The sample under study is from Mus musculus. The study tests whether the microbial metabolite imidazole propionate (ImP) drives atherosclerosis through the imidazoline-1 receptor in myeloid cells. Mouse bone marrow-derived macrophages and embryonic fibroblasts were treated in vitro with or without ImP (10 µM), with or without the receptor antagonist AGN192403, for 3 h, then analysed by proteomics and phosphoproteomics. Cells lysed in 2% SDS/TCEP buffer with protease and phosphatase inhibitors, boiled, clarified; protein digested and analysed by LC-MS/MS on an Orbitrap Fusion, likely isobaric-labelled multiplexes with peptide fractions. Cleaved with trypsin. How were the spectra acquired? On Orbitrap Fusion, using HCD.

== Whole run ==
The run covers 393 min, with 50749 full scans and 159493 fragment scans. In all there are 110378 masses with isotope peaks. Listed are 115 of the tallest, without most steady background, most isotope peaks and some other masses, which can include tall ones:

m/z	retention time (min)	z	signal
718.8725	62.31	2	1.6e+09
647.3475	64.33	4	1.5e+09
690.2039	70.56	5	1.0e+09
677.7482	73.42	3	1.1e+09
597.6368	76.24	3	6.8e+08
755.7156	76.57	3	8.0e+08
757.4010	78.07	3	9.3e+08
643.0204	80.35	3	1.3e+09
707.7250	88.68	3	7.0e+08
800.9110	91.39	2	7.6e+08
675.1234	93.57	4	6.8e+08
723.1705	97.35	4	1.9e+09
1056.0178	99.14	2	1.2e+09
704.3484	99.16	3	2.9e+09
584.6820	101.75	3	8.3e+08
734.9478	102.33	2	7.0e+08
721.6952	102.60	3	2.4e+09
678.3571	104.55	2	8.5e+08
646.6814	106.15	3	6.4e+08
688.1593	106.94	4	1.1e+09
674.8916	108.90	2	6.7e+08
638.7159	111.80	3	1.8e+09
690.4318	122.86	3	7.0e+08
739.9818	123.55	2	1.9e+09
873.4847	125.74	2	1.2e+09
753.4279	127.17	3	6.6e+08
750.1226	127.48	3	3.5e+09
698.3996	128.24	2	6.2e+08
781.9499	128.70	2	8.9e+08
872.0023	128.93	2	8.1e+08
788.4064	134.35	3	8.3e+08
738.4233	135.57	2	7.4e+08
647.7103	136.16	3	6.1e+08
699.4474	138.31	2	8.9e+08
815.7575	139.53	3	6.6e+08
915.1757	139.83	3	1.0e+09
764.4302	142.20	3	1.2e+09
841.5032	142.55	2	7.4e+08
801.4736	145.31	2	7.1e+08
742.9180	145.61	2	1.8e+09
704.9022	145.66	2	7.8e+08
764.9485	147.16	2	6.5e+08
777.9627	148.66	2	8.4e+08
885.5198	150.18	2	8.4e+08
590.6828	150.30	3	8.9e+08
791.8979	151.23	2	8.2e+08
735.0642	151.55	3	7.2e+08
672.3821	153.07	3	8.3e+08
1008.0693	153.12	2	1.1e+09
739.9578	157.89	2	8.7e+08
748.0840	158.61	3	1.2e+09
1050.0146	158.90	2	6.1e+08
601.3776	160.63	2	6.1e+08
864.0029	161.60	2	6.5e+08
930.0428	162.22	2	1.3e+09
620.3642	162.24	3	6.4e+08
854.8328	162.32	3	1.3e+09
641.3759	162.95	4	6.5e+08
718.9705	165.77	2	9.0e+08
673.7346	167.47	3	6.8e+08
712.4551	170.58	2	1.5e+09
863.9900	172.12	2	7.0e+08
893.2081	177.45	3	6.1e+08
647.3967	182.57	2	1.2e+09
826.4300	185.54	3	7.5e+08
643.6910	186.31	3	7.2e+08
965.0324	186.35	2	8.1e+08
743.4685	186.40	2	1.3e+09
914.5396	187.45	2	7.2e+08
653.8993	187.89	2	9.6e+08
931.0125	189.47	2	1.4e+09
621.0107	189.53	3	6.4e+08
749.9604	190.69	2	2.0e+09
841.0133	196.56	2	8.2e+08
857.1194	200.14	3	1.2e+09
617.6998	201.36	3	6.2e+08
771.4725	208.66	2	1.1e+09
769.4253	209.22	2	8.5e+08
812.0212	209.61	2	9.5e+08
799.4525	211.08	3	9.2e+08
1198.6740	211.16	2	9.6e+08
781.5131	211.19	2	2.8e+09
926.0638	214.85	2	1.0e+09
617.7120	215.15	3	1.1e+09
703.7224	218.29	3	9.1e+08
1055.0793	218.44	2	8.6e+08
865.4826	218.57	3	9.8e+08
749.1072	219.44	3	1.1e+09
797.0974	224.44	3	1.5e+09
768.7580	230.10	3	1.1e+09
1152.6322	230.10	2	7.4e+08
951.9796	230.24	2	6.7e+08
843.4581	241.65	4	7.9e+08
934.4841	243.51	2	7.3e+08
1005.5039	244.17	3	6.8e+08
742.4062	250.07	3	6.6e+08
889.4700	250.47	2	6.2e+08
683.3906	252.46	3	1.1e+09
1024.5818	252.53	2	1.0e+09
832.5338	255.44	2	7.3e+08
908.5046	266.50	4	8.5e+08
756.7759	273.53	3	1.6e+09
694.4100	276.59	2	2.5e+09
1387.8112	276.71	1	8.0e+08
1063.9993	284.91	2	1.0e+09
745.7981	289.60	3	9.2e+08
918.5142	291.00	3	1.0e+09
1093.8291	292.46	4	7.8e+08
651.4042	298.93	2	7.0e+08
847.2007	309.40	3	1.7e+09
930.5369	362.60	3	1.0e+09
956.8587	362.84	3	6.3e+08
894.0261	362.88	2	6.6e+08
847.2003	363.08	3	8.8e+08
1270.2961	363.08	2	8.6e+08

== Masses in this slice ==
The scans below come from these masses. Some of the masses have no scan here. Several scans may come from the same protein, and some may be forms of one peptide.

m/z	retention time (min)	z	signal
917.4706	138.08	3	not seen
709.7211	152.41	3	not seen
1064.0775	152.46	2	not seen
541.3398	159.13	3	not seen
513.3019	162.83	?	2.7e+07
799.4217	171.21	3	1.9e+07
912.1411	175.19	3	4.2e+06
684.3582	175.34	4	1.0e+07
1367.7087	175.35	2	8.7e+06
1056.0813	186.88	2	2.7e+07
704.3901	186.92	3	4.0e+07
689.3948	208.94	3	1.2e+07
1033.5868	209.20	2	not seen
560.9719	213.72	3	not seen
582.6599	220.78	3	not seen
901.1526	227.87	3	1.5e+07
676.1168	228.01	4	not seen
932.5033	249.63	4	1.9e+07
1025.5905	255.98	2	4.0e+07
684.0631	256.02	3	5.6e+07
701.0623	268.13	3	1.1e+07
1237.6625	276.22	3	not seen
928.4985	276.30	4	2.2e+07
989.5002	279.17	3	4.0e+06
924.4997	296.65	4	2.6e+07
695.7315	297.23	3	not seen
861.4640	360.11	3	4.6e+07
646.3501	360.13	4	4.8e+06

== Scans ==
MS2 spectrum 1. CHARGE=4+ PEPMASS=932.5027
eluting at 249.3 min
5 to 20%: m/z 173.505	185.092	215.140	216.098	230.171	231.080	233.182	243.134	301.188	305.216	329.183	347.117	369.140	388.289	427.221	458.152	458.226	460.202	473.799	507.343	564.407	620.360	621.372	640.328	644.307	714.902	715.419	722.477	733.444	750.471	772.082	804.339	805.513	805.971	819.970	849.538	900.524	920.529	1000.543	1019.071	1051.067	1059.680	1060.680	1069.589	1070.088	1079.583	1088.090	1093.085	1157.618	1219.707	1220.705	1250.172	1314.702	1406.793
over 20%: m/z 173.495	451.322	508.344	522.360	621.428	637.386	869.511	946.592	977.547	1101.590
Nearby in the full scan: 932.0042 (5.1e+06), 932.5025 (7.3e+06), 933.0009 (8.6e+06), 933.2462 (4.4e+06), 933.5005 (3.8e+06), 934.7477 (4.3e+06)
Proposed peptides:
#1 [+304.2071]-DVTLPLEAERPLVTDM[+15.9949]TPSLETEM[+15.9949]TLGK[+304.2071]: 90%
Peak annotations: 305.216 cleaved tag; 427.221 internal PSLE; 451.322 y1; 508.344 y2; 620.360 b3; 621.428 y3; 714.902 b10^2; 722.477 y4; 733.444 b4; 805.513 y5-64; 819.970 b12^2; 869.511 y5; 977.547 b15^2; 1051.067 b16^2; 1093.085 b17-17^2; 1101.590 b17^2; 1250.172 b20^2; 1314.702 b21^2

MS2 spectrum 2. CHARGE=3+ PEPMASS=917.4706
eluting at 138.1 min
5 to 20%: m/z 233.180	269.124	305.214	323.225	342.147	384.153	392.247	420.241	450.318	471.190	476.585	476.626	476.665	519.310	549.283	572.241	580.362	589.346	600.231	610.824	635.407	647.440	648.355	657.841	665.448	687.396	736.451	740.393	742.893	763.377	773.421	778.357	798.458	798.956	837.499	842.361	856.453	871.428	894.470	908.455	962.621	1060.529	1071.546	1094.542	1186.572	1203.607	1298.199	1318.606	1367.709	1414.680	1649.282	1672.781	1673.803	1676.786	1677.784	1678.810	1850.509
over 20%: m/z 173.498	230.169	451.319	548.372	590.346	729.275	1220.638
Proposed peptides:
#1 [+304.2071]-DVAPPM[+15.9949]EEEIVPGNDTTSPK[+304.2071]: 99%
Peak annotations: 269.124 internal PGN; 305.214 cleaved tag; 342.147 internal PPM[+15.9949]; 384.153 internal PGND; 392.247 a1; 420.241 b1; 451.319 y1; 471.190 internal PPM[+15.9949]E; 519.310 b2; 548.372 y2; 590.346 b3; 600.231 internal PPM[+15.9949]EE; 610.824 y9^2; 635.407 y3; 687.396 b4; 729.275 internal PPM[+15.9949]EEE; 736.451 y4; 837.499 y5; 1060.529 b7; 1203.607 y9-17; 1220.638 y9; 1318.606 b9

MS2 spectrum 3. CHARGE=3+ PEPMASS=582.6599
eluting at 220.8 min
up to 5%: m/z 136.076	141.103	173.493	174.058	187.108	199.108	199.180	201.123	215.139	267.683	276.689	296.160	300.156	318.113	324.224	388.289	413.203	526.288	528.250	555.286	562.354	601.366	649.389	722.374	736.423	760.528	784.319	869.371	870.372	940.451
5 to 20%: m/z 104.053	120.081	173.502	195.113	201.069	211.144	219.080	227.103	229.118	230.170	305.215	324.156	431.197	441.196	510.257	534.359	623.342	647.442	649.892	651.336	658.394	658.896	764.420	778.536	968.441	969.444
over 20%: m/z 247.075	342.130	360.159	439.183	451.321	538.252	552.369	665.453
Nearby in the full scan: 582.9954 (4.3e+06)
Proposed peptides:
#1 MDLAPPEDVLLTK[+304.2071]: 99%
Peak annotations: 104.053 immonium M; 195.113 internal PP; 199.108 internal PE-28; 201.123 internal DL-28; 215.139 internal LT; 219.080 a2; 227.103 internal PE; 229.118 internal DL; 247.075 b2; 267.683 y2-18^2; 276.689 y2^2; 300.156 internal DLA; 305.215 cleaved tag; 324.156 internal PPE; 324.224 y3-18^2; 342.130 internal PED; 360.159 b3; 431.197 b4; 439.183 internal PPED; 441.196 internal PEDV; 451.321 y1; 528.250 b5; 534.359 y2-18; 538.252 internal PPEDV; 552.369 y2; 647.442 y3-18; 649.389 y9-18^2; 651.336 internal PPEDVL; 658.394 y9^2; 658.896 y9^2 13C; 665.453 y3; 760.528 y4-18; 778.536 y4; 869.371 b8; 940.451 a9; 968.441 b9; 969.444 b9 13C

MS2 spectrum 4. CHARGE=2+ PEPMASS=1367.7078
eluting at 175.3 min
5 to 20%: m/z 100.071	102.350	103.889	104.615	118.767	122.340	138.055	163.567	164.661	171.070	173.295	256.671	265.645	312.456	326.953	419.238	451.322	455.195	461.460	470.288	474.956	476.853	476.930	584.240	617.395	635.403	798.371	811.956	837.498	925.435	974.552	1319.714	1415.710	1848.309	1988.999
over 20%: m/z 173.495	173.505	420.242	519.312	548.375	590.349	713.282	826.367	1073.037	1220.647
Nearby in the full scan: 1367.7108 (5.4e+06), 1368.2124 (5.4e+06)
Against scan 2, the neutral mass is about 15.99 Da lighter. Recurring here: scan 2's b1, b2, b3, y1, y2, y3, y5 and y9.
Proposed peptides:
#1 [+304.2071]-DVAPPMEEEIVPGNDTTSPK[+304.2071]: 90%
Peak annotations: 420.242 b1; 451.322 y1; 455.195 internal PPME; 519.312 b2; 548.375 y2; 584.240 internal PPMEE; 590.349 b3; 617.395 y3-18; 635.403 y3; 713.282 internal PPMEEE; 837.498 y5; 1073.037 y17^2; 1220.647 y9; 1319.714 y10; 1415.710 b10

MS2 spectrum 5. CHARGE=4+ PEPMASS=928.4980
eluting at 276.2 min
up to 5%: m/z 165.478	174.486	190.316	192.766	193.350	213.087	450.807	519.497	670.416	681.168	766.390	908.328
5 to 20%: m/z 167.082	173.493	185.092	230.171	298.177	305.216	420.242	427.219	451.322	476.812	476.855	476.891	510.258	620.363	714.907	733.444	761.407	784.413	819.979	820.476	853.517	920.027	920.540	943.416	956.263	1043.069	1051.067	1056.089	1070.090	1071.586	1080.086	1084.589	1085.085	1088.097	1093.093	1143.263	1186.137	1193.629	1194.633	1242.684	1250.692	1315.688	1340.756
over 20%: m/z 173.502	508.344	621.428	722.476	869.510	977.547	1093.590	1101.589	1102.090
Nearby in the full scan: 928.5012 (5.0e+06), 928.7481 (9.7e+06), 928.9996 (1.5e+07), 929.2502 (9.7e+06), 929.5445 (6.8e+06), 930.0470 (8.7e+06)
Against scan 1, the neutral mass is about 16.02 Da lighter. The peaks in common include that scan's b12^2, b15^2, b16^2, b17^2, y1, y2, y3 and y4.
Proposed peptides:
#1 [+304.2071]-DVTLPLEAERPLVTDM[+15.9949]TPSLETEMTLGK[+304.2071]: 98%
Peak annotations: 167.082 internal PS-18; 185.092 internal PS; 298.177 internal PSL; 305.216 cleaved tag; 420.242 b1; 427.219 internal PSLE; 451.322 y1; 508.344 y2; 620.363 b3; 621.428 y3; 714.907 b10^2; 722.476 y4; 733.444 b4; 819.979 b12^2; 820.476 b12^2 13C; 853.517 y5; 869.510 b13^2; 920.027 b14^2; 977.547 b15^2; 1051.067 b16^2; 1101.589 b17^2; 1102.090 b17^2 13C; 1193.629 b19^2; 1194.633 y8-18

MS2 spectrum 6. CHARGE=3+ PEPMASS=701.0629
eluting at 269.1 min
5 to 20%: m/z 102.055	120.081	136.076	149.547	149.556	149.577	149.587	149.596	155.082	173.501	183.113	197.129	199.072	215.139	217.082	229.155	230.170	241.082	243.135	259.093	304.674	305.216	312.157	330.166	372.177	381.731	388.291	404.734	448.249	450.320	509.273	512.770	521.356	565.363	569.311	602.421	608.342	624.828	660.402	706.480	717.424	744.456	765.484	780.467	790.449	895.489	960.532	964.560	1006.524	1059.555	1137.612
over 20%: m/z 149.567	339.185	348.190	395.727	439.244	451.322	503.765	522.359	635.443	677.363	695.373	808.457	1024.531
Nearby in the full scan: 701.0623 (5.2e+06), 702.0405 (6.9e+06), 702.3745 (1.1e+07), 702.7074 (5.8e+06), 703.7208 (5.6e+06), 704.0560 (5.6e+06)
Proposed peptides:
#1 [+304.2071]-GM[+15.9949]VSLSEIEEALAK[+304.2071]: 99%
Peak annotations: 102.055 immonium E; 199.072 internal SE-18; 215.139 internal EI-28; 217.082 internal SE; 241.082 internal EE-18; 243.135 internal EI; 259.093 internal EE; 305.216 cleaved tag; 312.157 internal LSE-18; 330.166 internal LSE; 372.177 internal EIE; 451.322 y1; 509.273 b2; 522.359 y2; 608.342 b3; 635.443 y3; 677.363 b4-18; 695.373 b4; 706.480 y4; 744.456 b5-64; 780.467 a5; 790.449 b5-18; 808.457 b5; 895.489 b6; 960.532 b7-64; 964.560 y6; 1006.524 b7-18; 1024.531 b7; 1137.612 b8

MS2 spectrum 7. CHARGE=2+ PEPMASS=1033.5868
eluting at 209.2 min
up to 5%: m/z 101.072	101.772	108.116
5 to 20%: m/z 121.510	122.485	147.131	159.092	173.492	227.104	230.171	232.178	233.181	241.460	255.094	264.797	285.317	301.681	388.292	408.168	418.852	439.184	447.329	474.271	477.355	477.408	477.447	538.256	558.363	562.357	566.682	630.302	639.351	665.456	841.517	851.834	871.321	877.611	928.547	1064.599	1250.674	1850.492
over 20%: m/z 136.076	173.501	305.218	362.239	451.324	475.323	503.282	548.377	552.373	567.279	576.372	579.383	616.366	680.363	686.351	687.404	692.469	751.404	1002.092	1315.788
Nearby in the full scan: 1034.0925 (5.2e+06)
Against scan 3, the neutral mass is about 320.20 Da heavier. Recurring here: scan 3's y1, y2 and y3. Moved by the same mass: that scan's b2 to 567.279, b3 to 680.363, b4 to 751.404.
Proposed peptides:
#1 [+304.2071]-M[+15.9949]DLAPPEDVLLTK[+304.2071]: 99%
Peak annotations: 305.218 cleaved tag; 439.184 internal PPED; 451.324 y1; 503.282 b2-64; 538.256 internal PPEDV; 552.373 y2; 567.279 b2; 616.366 b3-64; 665.456 y3; 680.363 b3; 687.404 b4-64; 751.404 b4; 877.611 y5; 1315.788 y9
Probably mixed in: [+304.2071]-GLTPPASYNADGEQAAWENELQK[+304.2071]/3 at m/z 1033.20, with 475.323 b2; 576.372 b3; 579.383 y2; 692.469 y3; 841.517 b6; 928.547 b7; 1064.599 y6; 1250.674 y7

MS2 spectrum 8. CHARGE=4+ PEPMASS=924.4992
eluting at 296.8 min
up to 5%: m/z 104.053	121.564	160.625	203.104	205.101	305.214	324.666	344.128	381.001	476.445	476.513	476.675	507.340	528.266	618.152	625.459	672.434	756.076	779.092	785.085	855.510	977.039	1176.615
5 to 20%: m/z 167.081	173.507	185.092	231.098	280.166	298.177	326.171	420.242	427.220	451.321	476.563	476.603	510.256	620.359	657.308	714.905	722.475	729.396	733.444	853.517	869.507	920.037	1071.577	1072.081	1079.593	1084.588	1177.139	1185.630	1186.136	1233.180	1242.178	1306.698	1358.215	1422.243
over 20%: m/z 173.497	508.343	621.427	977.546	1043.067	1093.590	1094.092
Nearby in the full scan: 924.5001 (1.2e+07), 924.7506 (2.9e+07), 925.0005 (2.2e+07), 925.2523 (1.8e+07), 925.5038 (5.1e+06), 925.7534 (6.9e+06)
Compared with scan 5, this peptide measures about 16.00 Da lighter. Recurring here: scan 5's b13^2, b14^2, b15^2, y1, y2, y3, y4 and y5. Shifted by that mass, divided by the ion's charge: scan 5's b16^2 to 1043.067, b17^2 to 1093.590, b19^2 to 1185.630.
Proposed peptides:
#1 [+304.2071]-DVTLPLEAERPLVTDMTPSLETEMTLGK[+304.2071]: 99%
Peak annotations: 104.053 immonium M; 167.081 internal PS-18; 185.092 internal PS; 203.104 internal ET-28; 231.098 internal ET; 280.166 internal PSL-18; 298.177 internal PSL; 305.214 cleaved tag; 420.242 b1; 427.220 internal PSLE; 451.321 y1; 508.343 y2; 528.266 internal PSLET; 620.359 b3; 621.427 y3; 657.308 internal PSLETE; 714.905 b10^2; 722.475 y4; 733.444 b4; 853.517 y5; 869.507 b13^2; 920.037 b14^2; 977.546 b15^2; 1043.067 b16^2; 1084.588 b17-18^2; 1093.590 b17^2; 1094.092 b17^2 13C; 1185.630 b19^2; 1186.136 b19^2 13C; 1233.180 b20-18^2; 1242.178 b20^2; 1306.698 b21^2

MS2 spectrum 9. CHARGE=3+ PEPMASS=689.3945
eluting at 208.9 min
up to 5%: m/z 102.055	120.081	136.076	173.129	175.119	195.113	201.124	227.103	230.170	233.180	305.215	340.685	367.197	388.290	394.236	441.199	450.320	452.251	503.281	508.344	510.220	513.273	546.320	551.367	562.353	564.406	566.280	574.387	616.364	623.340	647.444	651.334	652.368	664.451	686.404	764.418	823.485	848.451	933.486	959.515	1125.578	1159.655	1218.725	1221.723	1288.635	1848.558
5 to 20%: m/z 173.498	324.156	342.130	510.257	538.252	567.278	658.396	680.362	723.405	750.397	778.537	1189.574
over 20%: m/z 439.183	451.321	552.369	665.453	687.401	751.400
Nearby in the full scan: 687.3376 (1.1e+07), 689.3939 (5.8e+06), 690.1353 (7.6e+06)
Same neutral mass as scan 7, at another charge and at about the same time. The peaks in common include that scan's b2, b3, b4, y1, y2 and y3.
Proposed peptides:
#1 [+304.2071]-M[+15.9949]DLAPPEDVLLTK[+304.2071]: 99%
Peak annotations: 102.055 immonium E; 195.113 internal PP; 227.103 internal PE; 305.215 cleaved tag; 324.156 internal PPE; 342.130 internal PED; 439.183 internal PPED; 441.199 internal PEDV; 451.321 y1; 452.251 b1; 503.281 b2-64; 538.252 internal PPEDV; 552.369 y2; 567.278 b2; 616.364 b3-64; 647.444 y3-18; 651.334 internal PPEDVL; 652.368 a3; 658.396 y9^2; 665.453 y3; 680.362 b3; 687.401 b4-64; 723.405 a4; 751.400 b4; 778.537 y4; 848.451 b5; 1125.578 b8-64; 1189.574 b8; 1218.725 y8; 1288.635 b9

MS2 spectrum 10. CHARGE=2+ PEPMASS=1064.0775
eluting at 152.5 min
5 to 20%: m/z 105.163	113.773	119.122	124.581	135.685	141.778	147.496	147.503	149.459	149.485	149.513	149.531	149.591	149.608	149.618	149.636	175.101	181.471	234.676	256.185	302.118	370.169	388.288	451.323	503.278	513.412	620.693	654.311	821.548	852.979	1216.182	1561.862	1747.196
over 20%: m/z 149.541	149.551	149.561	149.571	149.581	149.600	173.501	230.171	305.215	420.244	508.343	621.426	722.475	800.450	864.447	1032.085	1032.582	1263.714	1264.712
Proposed peptides:
#1 [+304.2071]-DM[+15.9949]SPLPESEVTLGK[+304.2071]: 99%
Peak annotations: 305.215 cleaved tag; 420.244 b1; 451.323 y1; 503.278 b2-64; 508.343 y2; 621.426 y3; 654.311 b3; 722.475 y4; 800.450 b5-64; 821.548 y5; 864.447 b5; 1032.085 precursor-64^2; 1032.582 precursor-64^2 13C; 1263.714 y9; 1264.712 y9 13C

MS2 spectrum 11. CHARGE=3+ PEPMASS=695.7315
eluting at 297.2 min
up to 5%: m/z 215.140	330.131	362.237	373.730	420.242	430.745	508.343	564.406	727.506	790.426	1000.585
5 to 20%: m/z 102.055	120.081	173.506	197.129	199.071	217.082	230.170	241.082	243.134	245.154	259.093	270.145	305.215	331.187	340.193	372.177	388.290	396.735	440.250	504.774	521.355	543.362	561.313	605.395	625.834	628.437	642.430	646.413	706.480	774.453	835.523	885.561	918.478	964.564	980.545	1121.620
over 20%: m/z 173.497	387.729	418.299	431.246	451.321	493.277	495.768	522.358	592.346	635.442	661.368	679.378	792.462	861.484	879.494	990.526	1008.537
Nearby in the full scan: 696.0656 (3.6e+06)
Compared with scan 6, the neutral mass is about 15.99 Da lighter. The peaks in common include that scan's y1, y2, y3, y4 and y6. Moved by the same mass: scan 6's b2 to 493.277, b3 to 592.346, b4 to 679.378, b5 to 792.462, b6 to 879.494.
Proposed peptides:
#1 [+304.2071]-GMVSLSEIEEALAK[+304.2071]: 99%
Peak annotations: 102.055 immonium E; 199.071 internal SE-18; 215.140 internal EI-28; 217.082 internal SE; 241.082 internal EE-18; 243.134 internal EI; 259.093 internal EE; 305.215 cleaved tag; 330.131 internal EEA; 362.237 b1; 372.177 internal EIE; 451.321 y1; 493.277 b2; 522.358 y2; 592.346 b3; 635.442 y3; 661.368 b4-18; 679.378 b4; 706.480 y4; 774.453 b5-18; 792.462 b5; 835.523 y5; 861.484 b6-18; 879.494 b6; 964.564 y6; 980.545 a7; 990.526 b7-18; 1008.537 b7; 1121.620 b8

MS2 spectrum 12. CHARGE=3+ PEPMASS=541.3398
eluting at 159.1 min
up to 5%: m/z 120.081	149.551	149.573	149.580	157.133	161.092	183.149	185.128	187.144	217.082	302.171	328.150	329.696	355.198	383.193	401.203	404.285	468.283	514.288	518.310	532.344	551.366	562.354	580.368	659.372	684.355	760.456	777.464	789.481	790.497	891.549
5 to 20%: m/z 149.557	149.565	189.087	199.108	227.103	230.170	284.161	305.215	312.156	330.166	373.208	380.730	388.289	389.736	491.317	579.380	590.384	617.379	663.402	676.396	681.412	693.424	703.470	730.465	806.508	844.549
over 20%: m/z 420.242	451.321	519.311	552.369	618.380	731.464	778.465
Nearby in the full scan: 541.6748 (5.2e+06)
Proposed peptides:
#1 [+304.2071]-DVVILPETK[+304.2071]: 99%
Peak annotations: 199.108 internal PE-28; 227.103 internal PE; 305.215 cleaved tag; 328.150 internal PET; 380.730 y4-18^2; 389.736 y4^2; 420.242 b1; 451.321 y1; 491.317 a2; 519.311 b2; 552.369 y2; 590.384 a3; 618.380 b3; 663.402 y3-18; 681.412 y3; 703.470 a4; 731.464 b4; 760.456 y4-18; 778.465 y4; 844.549 b5; 891.549 y5

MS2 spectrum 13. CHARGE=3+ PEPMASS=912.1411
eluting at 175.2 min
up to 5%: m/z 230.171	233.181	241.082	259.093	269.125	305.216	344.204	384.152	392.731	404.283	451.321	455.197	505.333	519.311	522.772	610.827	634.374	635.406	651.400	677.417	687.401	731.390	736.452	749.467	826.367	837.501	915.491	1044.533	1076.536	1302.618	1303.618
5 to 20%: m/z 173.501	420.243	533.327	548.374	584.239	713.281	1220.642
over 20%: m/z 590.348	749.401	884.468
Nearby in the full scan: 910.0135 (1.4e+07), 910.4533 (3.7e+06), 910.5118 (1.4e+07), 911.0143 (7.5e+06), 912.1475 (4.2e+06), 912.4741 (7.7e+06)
Same neutral mass as scan 4, in a different charge state and at about the same time. Shared peaks include scan 4's b1, b2, b3, y1, y2, y3, y5 and y9.
Proposed peptides:
#1 [+304.2071]-DVAPPMEEEIVPGNDTTSPK[+304.2071]: 99%
Peak annotations: 269.125 internal PGN; 305.216 cleaved tag; 384.152 internal PGND; 420.243 b1; 451.321 y1; 455.197 internal PPME; 519.311 b2; 548.374 y2; 584.239 internal PPMEE; 590.348 b3; 610.827 y9^2; 635.406 y3; 687.401 b4; 713.281 internal PPMEEE; 736.452 y4; 837.501 y5; 915.491 b6; 1044.533 b7; 1220.642 y9; 1302.618 b9; 1303.618 b9 13C

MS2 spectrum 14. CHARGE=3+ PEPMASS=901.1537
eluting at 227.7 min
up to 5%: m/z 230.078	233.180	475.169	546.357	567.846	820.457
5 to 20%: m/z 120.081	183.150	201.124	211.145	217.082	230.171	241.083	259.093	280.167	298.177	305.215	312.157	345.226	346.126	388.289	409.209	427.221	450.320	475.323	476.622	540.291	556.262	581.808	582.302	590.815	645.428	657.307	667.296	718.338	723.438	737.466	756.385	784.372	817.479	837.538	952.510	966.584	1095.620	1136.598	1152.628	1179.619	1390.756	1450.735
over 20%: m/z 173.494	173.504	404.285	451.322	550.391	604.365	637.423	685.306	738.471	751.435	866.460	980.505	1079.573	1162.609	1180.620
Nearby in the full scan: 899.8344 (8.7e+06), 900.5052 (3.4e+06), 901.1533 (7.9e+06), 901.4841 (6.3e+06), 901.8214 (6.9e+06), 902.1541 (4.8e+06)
Proposed peptides:
#1 [+304.2071]-VAEFN[+0.9840]NVTPLSEEEVTSVK[+304.2071]: 98%
Peak annotations: 120.081 immonium F; 183.150 internal PL-28; 201.124 internal VT; 211.145 internal PL; 217.082 internal SE; 230.078 internal N[+0.9840]N; 241.083 internal EE-18; 259.093 internal EE; 280.167 internal VTP-18; 298.177 internal VTP; 305.215 cleaved tag; 346.126 internal SEE; 404.285 b1; 427.221 internal PLSE; 451.322 y1; 475.169 internal SEEE; 475.323 b2; 550.391 y2; 556.262 internal PLSEE; 604.365 b3; 637.423 y3; 685.306 internal PLSEEE; 723.438 a4; 738.471 y4; 751.435 b4; 837.538 y5; 866.460 b5; 952.510 a6; 966.584 y6; 980.505 b6; 1079.573 b7; 1095.620 y7; 1152.628 a8; 1162.609 b8-18; 1180.620 b8; 1390.756 b10

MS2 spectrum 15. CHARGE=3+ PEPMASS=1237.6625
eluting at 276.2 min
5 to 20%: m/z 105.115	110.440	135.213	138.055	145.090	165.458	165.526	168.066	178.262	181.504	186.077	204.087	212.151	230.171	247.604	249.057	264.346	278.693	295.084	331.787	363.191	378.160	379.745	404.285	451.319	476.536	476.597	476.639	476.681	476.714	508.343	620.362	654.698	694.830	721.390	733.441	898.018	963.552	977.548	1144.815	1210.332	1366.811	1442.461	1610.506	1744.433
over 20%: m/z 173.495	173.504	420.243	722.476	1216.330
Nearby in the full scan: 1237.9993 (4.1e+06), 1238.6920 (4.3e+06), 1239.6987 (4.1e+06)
The same neutral mass as scan 5, at another charge and at about the same time. A modification may sit on another residue here, which would move the fragments between the two sites. Shared peaks include that scan's b1, b3, b4, b15^2, y1, y2 and y4.
Proposed peptides:
#1 [+304.2071]-DVTLPLEAERPLVTDMTPSLETEM[+15.9949]TLGK[+304.2071]: 60%
#2 [+304.2071]-DVTLPLEAERPLVTDM[+15.9949]TPSLETEMTLGK[+304.2071]: 30%
Localization is not certain.
Peak annotations (first sequence): 420.243 b1; 451.319 y1; 508.343 y2; 620.362 b3; 722.476 y4; 733.441 b4; 977.548 b15^2; 1216.330 precursor-64^3

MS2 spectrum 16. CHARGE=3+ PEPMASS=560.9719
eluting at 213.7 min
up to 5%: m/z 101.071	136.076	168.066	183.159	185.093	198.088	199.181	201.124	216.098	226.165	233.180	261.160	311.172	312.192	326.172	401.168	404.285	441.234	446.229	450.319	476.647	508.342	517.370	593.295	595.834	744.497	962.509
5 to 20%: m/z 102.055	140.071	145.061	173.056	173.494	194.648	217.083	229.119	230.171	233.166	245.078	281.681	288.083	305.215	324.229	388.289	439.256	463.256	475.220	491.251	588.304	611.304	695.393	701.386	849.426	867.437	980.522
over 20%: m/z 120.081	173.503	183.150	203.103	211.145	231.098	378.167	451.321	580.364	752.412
Proposed peptides:
#1 TEFIPLLDGDEK[+304.2071]: 99%
Peak annotations: 102.055 immonium E; 120.081 immonium F; 145.061 internal DG-28; 173.056 internal DG; 183.150 internal IP-28; 201.124 internal LD-28; 203.103 a2; 211.145 internal IP; 217.083 internal DE-28; 226.165 y1^2; 229.119 internal LD; 231.098 b2; 233.166 internal FI-28; 245.078 internal DE; 261.160 internal FI; 281.681 y2-18^2; 288.083 internal DGD; 305.215 cleaved tag; 324.229 internal IPL; 378.167 b3; 401.168 internal LDGD; 439.256 internal PLLD; 451.321 y1; 463.256 a4; 491.251 b4; 580.364 y2; 588.304 b5; 595.834 y8^2; 611.304 internal PLLDGD; 695.393 y3; 701.386 b6; 752.412 y4; 849.426 y5-18; 867.437 y5; 962.509 y6-18; 980.522 y6

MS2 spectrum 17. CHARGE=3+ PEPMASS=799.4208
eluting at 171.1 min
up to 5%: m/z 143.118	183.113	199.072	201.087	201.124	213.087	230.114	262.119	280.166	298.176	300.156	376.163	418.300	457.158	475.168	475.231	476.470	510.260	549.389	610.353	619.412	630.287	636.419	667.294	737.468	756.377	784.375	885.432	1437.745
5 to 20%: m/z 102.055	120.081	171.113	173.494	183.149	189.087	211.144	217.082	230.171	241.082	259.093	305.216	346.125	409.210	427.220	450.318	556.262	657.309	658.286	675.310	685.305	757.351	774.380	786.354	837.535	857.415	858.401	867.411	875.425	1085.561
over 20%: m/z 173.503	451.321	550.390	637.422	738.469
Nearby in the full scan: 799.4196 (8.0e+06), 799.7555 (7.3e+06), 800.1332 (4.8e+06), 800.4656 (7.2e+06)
Relative to scan 14, the neutral mass is about 305.20 Da lighter. Shared peaks include scan 14's y1, y2, y3, y4 and y5. Moved by the same mass: scan 14's b6 to 675.310, b7 to 774.380, b8 to 875.425, b10 to 1085.561.
Proposed peptides:
#1 VAEFNNVTPLSEEEVTSVK[+304.2071]: 99%
Peak annotations: 102.055 immonium E; 120.081 immonium F; 143.118 a2; 171.113 b2; 183.113 internal VT-18; 183.149 internal PL-28; 189.087 internal TS; 199.072 internal SE-18; 201.087 internal AE; 201.124 internal VT; 211.144 internal PL; 217.082 internal SE; 241.082 internal EE-18; 259.093 internal EE; 262.119 internal FN; 280.166 internal VTP-18; 298.176 internal VTP; 300.156 b3; 305.216 cleaved tag; 346.125 internal SEE; 376.163 internal FNN; 427.220 internal PLSE; 451.321 y1; 475.168 internal SEEE; 475.231 internal FNNV; 550.390 y2; 556.262 internal PLSEE; 619.412 y3-18; 637.422 y3; 658.286 b6-17; 675.310 b6; 685.305 internal PLSEEE; 738.469 y4; 757.351 b7-17; 774.380 b7; 837.535 y5; 857.415 b8-18; 858.401 b8-17; 875.425 b8; 1085.561 b10

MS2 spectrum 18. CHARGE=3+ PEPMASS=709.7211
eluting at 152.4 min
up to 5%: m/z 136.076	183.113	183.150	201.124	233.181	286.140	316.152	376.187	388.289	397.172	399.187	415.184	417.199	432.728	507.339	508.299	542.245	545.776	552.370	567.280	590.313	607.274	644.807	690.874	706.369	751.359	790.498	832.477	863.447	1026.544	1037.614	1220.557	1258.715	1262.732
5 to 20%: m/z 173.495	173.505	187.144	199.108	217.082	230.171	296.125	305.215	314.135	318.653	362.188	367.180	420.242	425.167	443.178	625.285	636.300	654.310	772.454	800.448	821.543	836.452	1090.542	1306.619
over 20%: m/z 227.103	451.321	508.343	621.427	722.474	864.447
The same neutral mass as scan 10, at another charge and at about the same time. Shared peaks include scan 10's b1, b3, b5, y1, y2, y3, y4 and y5.
Proposed peptides:
#1 [+304.2071]-DM[+15.9949]SPLPESEVTLGK[+304.2071]: 99%
Peak annotations: 183.113 internal VT-18; 199.108 internal PE-28; 201.124 internal VT; 217.082 internal ES; 227.103 internal PE; 296.125 internal PES-18; 305.215 cleaved tag; 314.135 internal PES; 316.152 internal SEV; 417.199 internal SEVT; 420.242 b1; 443.178 internal PESE; 451.321 y1; 508.343 y2; 542.245 internal PESEV; 567.280 b2; 590.313 b3-64; 621.427 y3; 636.300 b3-18; 654.310 b3; 722.474 y4; 751.359 b4; 800.448 b5-64; 821.543 y5; 836.452 a5; 864.447 b5; 1026.544 b7-64; 1037.614 y7; 1090.542 b7; 1306.619 b9

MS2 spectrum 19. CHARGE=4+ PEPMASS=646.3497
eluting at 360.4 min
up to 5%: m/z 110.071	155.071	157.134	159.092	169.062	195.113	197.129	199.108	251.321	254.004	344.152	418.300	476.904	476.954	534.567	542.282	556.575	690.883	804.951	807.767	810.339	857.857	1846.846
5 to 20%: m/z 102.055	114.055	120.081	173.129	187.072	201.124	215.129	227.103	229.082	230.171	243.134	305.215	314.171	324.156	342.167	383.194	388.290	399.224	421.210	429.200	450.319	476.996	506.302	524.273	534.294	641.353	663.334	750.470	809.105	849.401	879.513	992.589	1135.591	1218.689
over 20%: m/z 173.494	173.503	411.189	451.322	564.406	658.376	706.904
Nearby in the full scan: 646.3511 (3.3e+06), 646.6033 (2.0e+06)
Proposed peptides:
#1 [+42.0106]-ADLSLVDALTEPPPEIEGEIK[+304.2071]: 99%
Peak annotations: 102.055 immonium E; 114.055 b1; 173.129 internal LS-28; 187.072 internal DA; 195.113 internal PP; 199.108 internal EP-28; 201.124 internal LS; 227.103 internal EP; 229.082 b2; 243.134 internal EI; 305.215 cleaved tag; 314.171 a3; 324.156 b3-18; 342.167 b3; 399.224 internal LVDA; 411.189 b4-18; 421.210 internal EPPP; 429.200 b4; 451.322 y1; 524.273 b5-18; 534.294 internal PPPEI; 542.282 b5; 564.406 y2; 641.353 b6; 658.376 y9^2; 663.334 internal PPPEIE; 706.904 y10^2; 750.470 y4; 879.513 y5; 992.589 y6; 1218.689 y8

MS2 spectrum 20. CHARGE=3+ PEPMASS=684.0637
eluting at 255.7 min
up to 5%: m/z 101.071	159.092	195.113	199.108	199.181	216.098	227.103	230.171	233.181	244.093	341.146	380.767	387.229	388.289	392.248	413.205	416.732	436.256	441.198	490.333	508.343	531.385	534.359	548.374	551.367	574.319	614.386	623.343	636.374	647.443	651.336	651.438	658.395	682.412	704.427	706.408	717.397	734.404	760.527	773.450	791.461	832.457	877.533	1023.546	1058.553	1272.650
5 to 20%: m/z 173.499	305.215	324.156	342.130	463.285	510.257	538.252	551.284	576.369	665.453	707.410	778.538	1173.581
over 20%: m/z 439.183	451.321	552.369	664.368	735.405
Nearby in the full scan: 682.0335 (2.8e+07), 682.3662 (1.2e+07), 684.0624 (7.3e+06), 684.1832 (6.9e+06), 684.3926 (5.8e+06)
Relative to scan 3, the neutral mass is about 304.21 Da heavier. Shared peaks include scan 3's y1, y2, y3, y4 and y9^2. Moved by the same mass: scan 3's b2 to 551.284, b3 to 664.368, b4 to 735.405, b5 to 832.457, b8 to 1173.581.
Proposed peptides:
#1 [+304.2071]-MDLAPPEDVLLTK[+304.2071]: 99%
Peak annotations: 195.113 internal PP; 199.108 internal PE-28; 227.103 internal PE; 305.215 cleaved tag; 324.156 internal PPE; 342.130 internal PED; 380.767 y4-18^2; 436.256 b1; 439.183 internal PPED; 441.198 internal PEDV; 451.321 y1; 534.359 y2-18; 538.252 internal PPEDV; 551.284 b2; 552.369 y2; 636.374 a3; 647.443 y3-18; 651.336 internal PPEDVL; 658.395 y9^2; 664.368 b3; 665.453 y3; 707.410 a4; 717.397 b4-18; 735.405 b4; 760.527 y4-18; 778.538 y4; 832.457 b5; 1058.553 b7; 1173.581 b8; 1272.650 b9

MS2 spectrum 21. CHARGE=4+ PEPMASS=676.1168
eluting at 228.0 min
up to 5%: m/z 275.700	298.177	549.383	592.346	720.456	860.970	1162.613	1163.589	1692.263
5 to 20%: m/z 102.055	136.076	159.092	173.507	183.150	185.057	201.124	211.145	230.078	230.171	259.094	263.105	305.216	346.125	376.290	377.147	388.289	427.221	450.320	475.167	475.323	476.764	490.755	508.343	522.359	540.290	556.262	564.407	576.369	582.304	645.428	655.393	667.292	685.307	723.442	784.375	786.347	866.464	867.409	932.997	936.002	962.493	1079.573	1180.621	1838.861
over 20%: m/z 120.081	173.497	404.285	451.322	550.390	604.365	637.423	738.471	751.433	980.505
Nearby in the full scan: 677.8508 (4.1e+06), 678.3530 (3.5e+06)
The same neutral mass as scan 14, in a different charge state and at about the same time. Shared peaks include that scan's b5, b6, b7, b8, y1, y2, y3 and y4.
Proposed peptides:
#1 [+304.2071]-VAEFN[+0.9840]NVTPLSEEEVTSVK[+304.2071]: 95%
#2 [+304.2071]-VAEFNN[+0.9840]VTPLSEEEVTSVK[+304.2071]: 5%
Localization is not certain.
Peak annotations (first sequence): 102.055 immonium E; 120.081 immonium F; 183.150 internal PL-28; 201.124 internal VT; 211.145 internal PL; 230.078 internal N[+0.9840]N; 259.094 internal EE; 263.105 internal FN[+0.9840]; 275.700 y2^2; 298.177 internal VTP; 305.216 cleaved tag; 346.125 internal SEE; 376.290 a1; 377.147 internal FN[+0.9840]N; 404.285 b1; 427.221 internal PLSE; 451.322 y1; 475.167 internal SEEE; 475.323 b2; 550.390 y2; 556.262 internal PLSEE; 576.369 a3; 604.365 b3; 637.423 y3; 685.307 internal PLSEEE; 720.456 y4-18; 723.442 a4; 738.471 y4; 751.433 b4; 866.464 b5; 962.493 b6-18; 980.505 b6; 1079.573 b7; 1162.613 b8-18; 1163.589 b8-17; 1180.621 b8

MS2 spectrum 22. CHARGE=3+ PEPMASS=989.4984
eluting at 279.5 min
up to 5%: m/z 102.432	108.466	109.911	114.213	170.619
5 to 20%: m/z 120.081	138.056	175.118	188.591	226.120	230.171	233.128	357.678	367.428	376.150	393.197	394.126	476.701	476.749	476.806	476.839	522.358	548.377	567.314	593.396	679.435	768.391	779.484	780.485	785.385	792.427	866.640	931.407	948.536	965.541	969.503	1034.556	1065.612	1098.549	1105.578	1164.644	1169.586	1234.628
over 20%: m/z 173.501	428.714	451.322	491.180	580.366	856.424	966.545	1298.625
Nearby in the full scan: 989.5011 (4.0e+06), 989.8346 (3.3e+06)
Proposed peptides:
#1 [+304.2071]-DFM[+15.9949]AALEAEPYDDIVGETVEK[+304.2071]: 99%
Peak annotations: 120.081 immonium F; 376.150 internal PYD; 394.126 internal YDD; 451.322 y1; 491.180 internal PYDD; 567.314 b2; 580.366 y2; 679.435 y3; 780.485 y4; 785.385 b4; 792.427 b5-64; 856.424 b5; 948.536 y6-18; 966.545 y6; 969.503 b6; 1034.556 b7-64; 1065.612 y7; 1098.549 b7; 1169.586 b8; 1234.628 b9-64; 1298.625 b9

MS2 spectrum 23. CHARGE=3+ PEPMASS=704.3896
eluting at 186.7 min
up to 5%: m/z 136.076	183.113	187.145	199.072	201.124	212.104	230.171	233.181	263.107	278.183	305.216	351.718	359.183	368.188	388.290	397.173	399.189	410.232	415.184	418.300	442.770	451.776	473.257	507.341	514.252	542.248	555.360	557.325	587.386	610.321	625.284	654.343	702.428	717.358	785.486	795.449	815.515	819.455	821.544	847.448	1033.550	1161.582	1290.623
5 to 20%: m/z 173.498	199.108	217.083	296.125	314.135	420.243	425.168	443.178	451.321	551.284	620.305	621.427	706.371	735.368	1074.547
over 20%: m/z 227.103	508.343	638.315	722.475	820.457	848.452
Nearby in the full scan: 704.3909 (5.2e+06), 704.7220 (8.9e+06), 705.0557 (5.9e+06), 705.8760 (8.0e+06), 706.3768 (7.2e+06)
Relative to scan 10, this peptide measures about 15.99 Da lighter. Shared peaks include scan 10's b1, y1, y2, y3, y4 and y5. Moved by the same mass: that scan's b3 to 638.315, b5 to 848.452.
Proposed peptides:
#1 [+304.2071]-DMSPLPESEVTLGK[+304.2071]: 99%
Peak annotations: 183.113 internal VT-18; 199.072 internal ES-18; 199.108 internal PE-28; 201.124 internal VT; 217.083 internal ES; 227.103 internal PE; 296.125 internal PES-18; 305.216 cleaved tag; 314.135 internal PES; 420.243 b1; 443.178 internal PESE; 451.321 y1; 508.343 y2; 542.248 internal PESEV; 551.284 b2; 610.321 a3; 620.305 b3-18; 621.427 y3; 638.315 b3; 717.358 b4-18; 722.475 y4; 735.368 b4; 820.457 a5; 821.544 y5; 848.452 b5; 1074.547 b7; 1161.582 b8; 1290.623 b9

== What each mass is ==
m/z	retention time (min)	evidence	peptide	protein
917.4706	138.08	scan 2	[+304.2071]-DVAPPM[+15.9949]EEEIVPGNDTTSPK[+304.2071]	Map4
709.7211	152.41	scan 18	[+304.2071]-DM[+15.9949]SPLPESEVTLGK[+304.2071]	Map4
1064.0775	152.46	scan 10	[+304.2071]-DM[+15.9949]SPLPESEVTLGK[+304.2071]	Map4
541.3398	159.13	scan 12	[+304.2071]-DVVILPETK[+304.2071]	Map4
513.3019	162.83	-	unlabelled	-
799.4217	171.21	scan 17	VAEFNNVTPLSEEEVTSVK[+304.2071]	Map4
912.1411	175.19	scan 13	[+304.2071]-DVAPPMEEEIVPGNDTTSPK[+304.2071]	Map4
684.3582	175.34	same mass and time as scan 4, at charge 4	[+304.2071]-DVAPPMEEEIVPGNDTTSPK[+304.2071]	Map4
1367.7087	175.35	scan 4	[+304.2071]-DVAPPMEEEIVPGNDTTSPK[+304.2071]	Map4
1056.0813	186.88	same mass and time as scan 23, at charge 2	[+304.2071]-DMSPLPESEVTLGK[+304.2071]	Map4
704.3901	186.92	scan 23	[+304.2071]-DMSPLPESEVTLGK[+304.2071]	Map4
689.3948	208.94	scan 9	[+304.2071]-M[+15.9949]DLAPPEDVLLTK[+304.2071]	Map4
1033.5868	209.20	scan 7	[+304.2071]-M[+15.9949]DLAPPEDVLLTK[+304.2071]	Map4
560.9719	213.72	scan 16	TEFIPLLDGDEK[+304.2071]	Map4
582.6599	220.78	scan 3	MDLAPPEDVLLTK[+304.2071]	Map4
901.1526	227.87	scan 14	[+304.2071]-VAEFN[+0.9840]NVTPLSEEEVTSVK[+304.2071]	Map4
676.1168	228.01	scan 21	[+304.2071]-VAEFN[+0.9840]NVTPLSEEEVTSVK[+304.2071] (site uncertain)	Map4
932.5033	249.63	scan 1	[+304.2071]-DVTLPLEAERPLVTDM[+15.9949]TPSLETEM[+15.9949]TLGK[+304.2071]	Map4
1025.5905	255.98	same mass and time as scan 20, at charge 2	[+304.2071]-MDLAPPEDVLLTK[+304.2071]	Map4
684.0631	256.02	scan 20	[+304.2071]-MDLAPPEDVLLTK[+304.2071]	Map4
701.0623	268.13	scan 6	[+304.2071]-GM[+15.9949]VSLSEIEEALAK[+304.2071]	Map4
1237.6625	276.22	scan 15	[+304.2071]-DVTLPLEAERPLVTDMTPSLETEM[+15.9949]TLGK[+304.2071] (site uncertain)	Map4
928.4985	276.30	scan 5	[+304.2071]-DVTLPLEAERPLVTDM[+15.9949]TPSLETEMTLGK[+304.2071]	Map4
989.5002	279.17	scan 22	[+304.2071]-DFM[+15.9949]AALEAEPYDDIVGETVEK[+304.2071]	Map4
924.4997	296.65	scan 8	[+304.2071]-DVTLPLEAERPLVTDMTPSLETEMTLGK[+304.2071]	Map4
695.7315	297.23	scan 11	[+304.2071]-GMVSLSEIEEALAK[+304.2071]	Map4
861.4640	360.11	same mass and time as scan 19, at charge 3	[+42.0106]-ADLSLVDALTEPPPEIEGEIK[+304.2071]	Map4
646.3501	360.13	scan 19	[+42.0106]-ADLSLVDALTEPPPEIEGEIK[+304.2071]	Map4

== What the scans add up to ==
- Scans 1, 2, 3, 4, 5, 6, 7, 8, 9, 10, 11, 12, 13, 14, 15, 16, 17, 18, 19, 20, 21, 22 and 23: 10 peptides of Microtubule-associated protein 4 (Map4, P27546). These scans cover residues 2-22, 24-56, 328-347, 357-369, 378-391, 431-458 and 473-514 of its 1125 residues.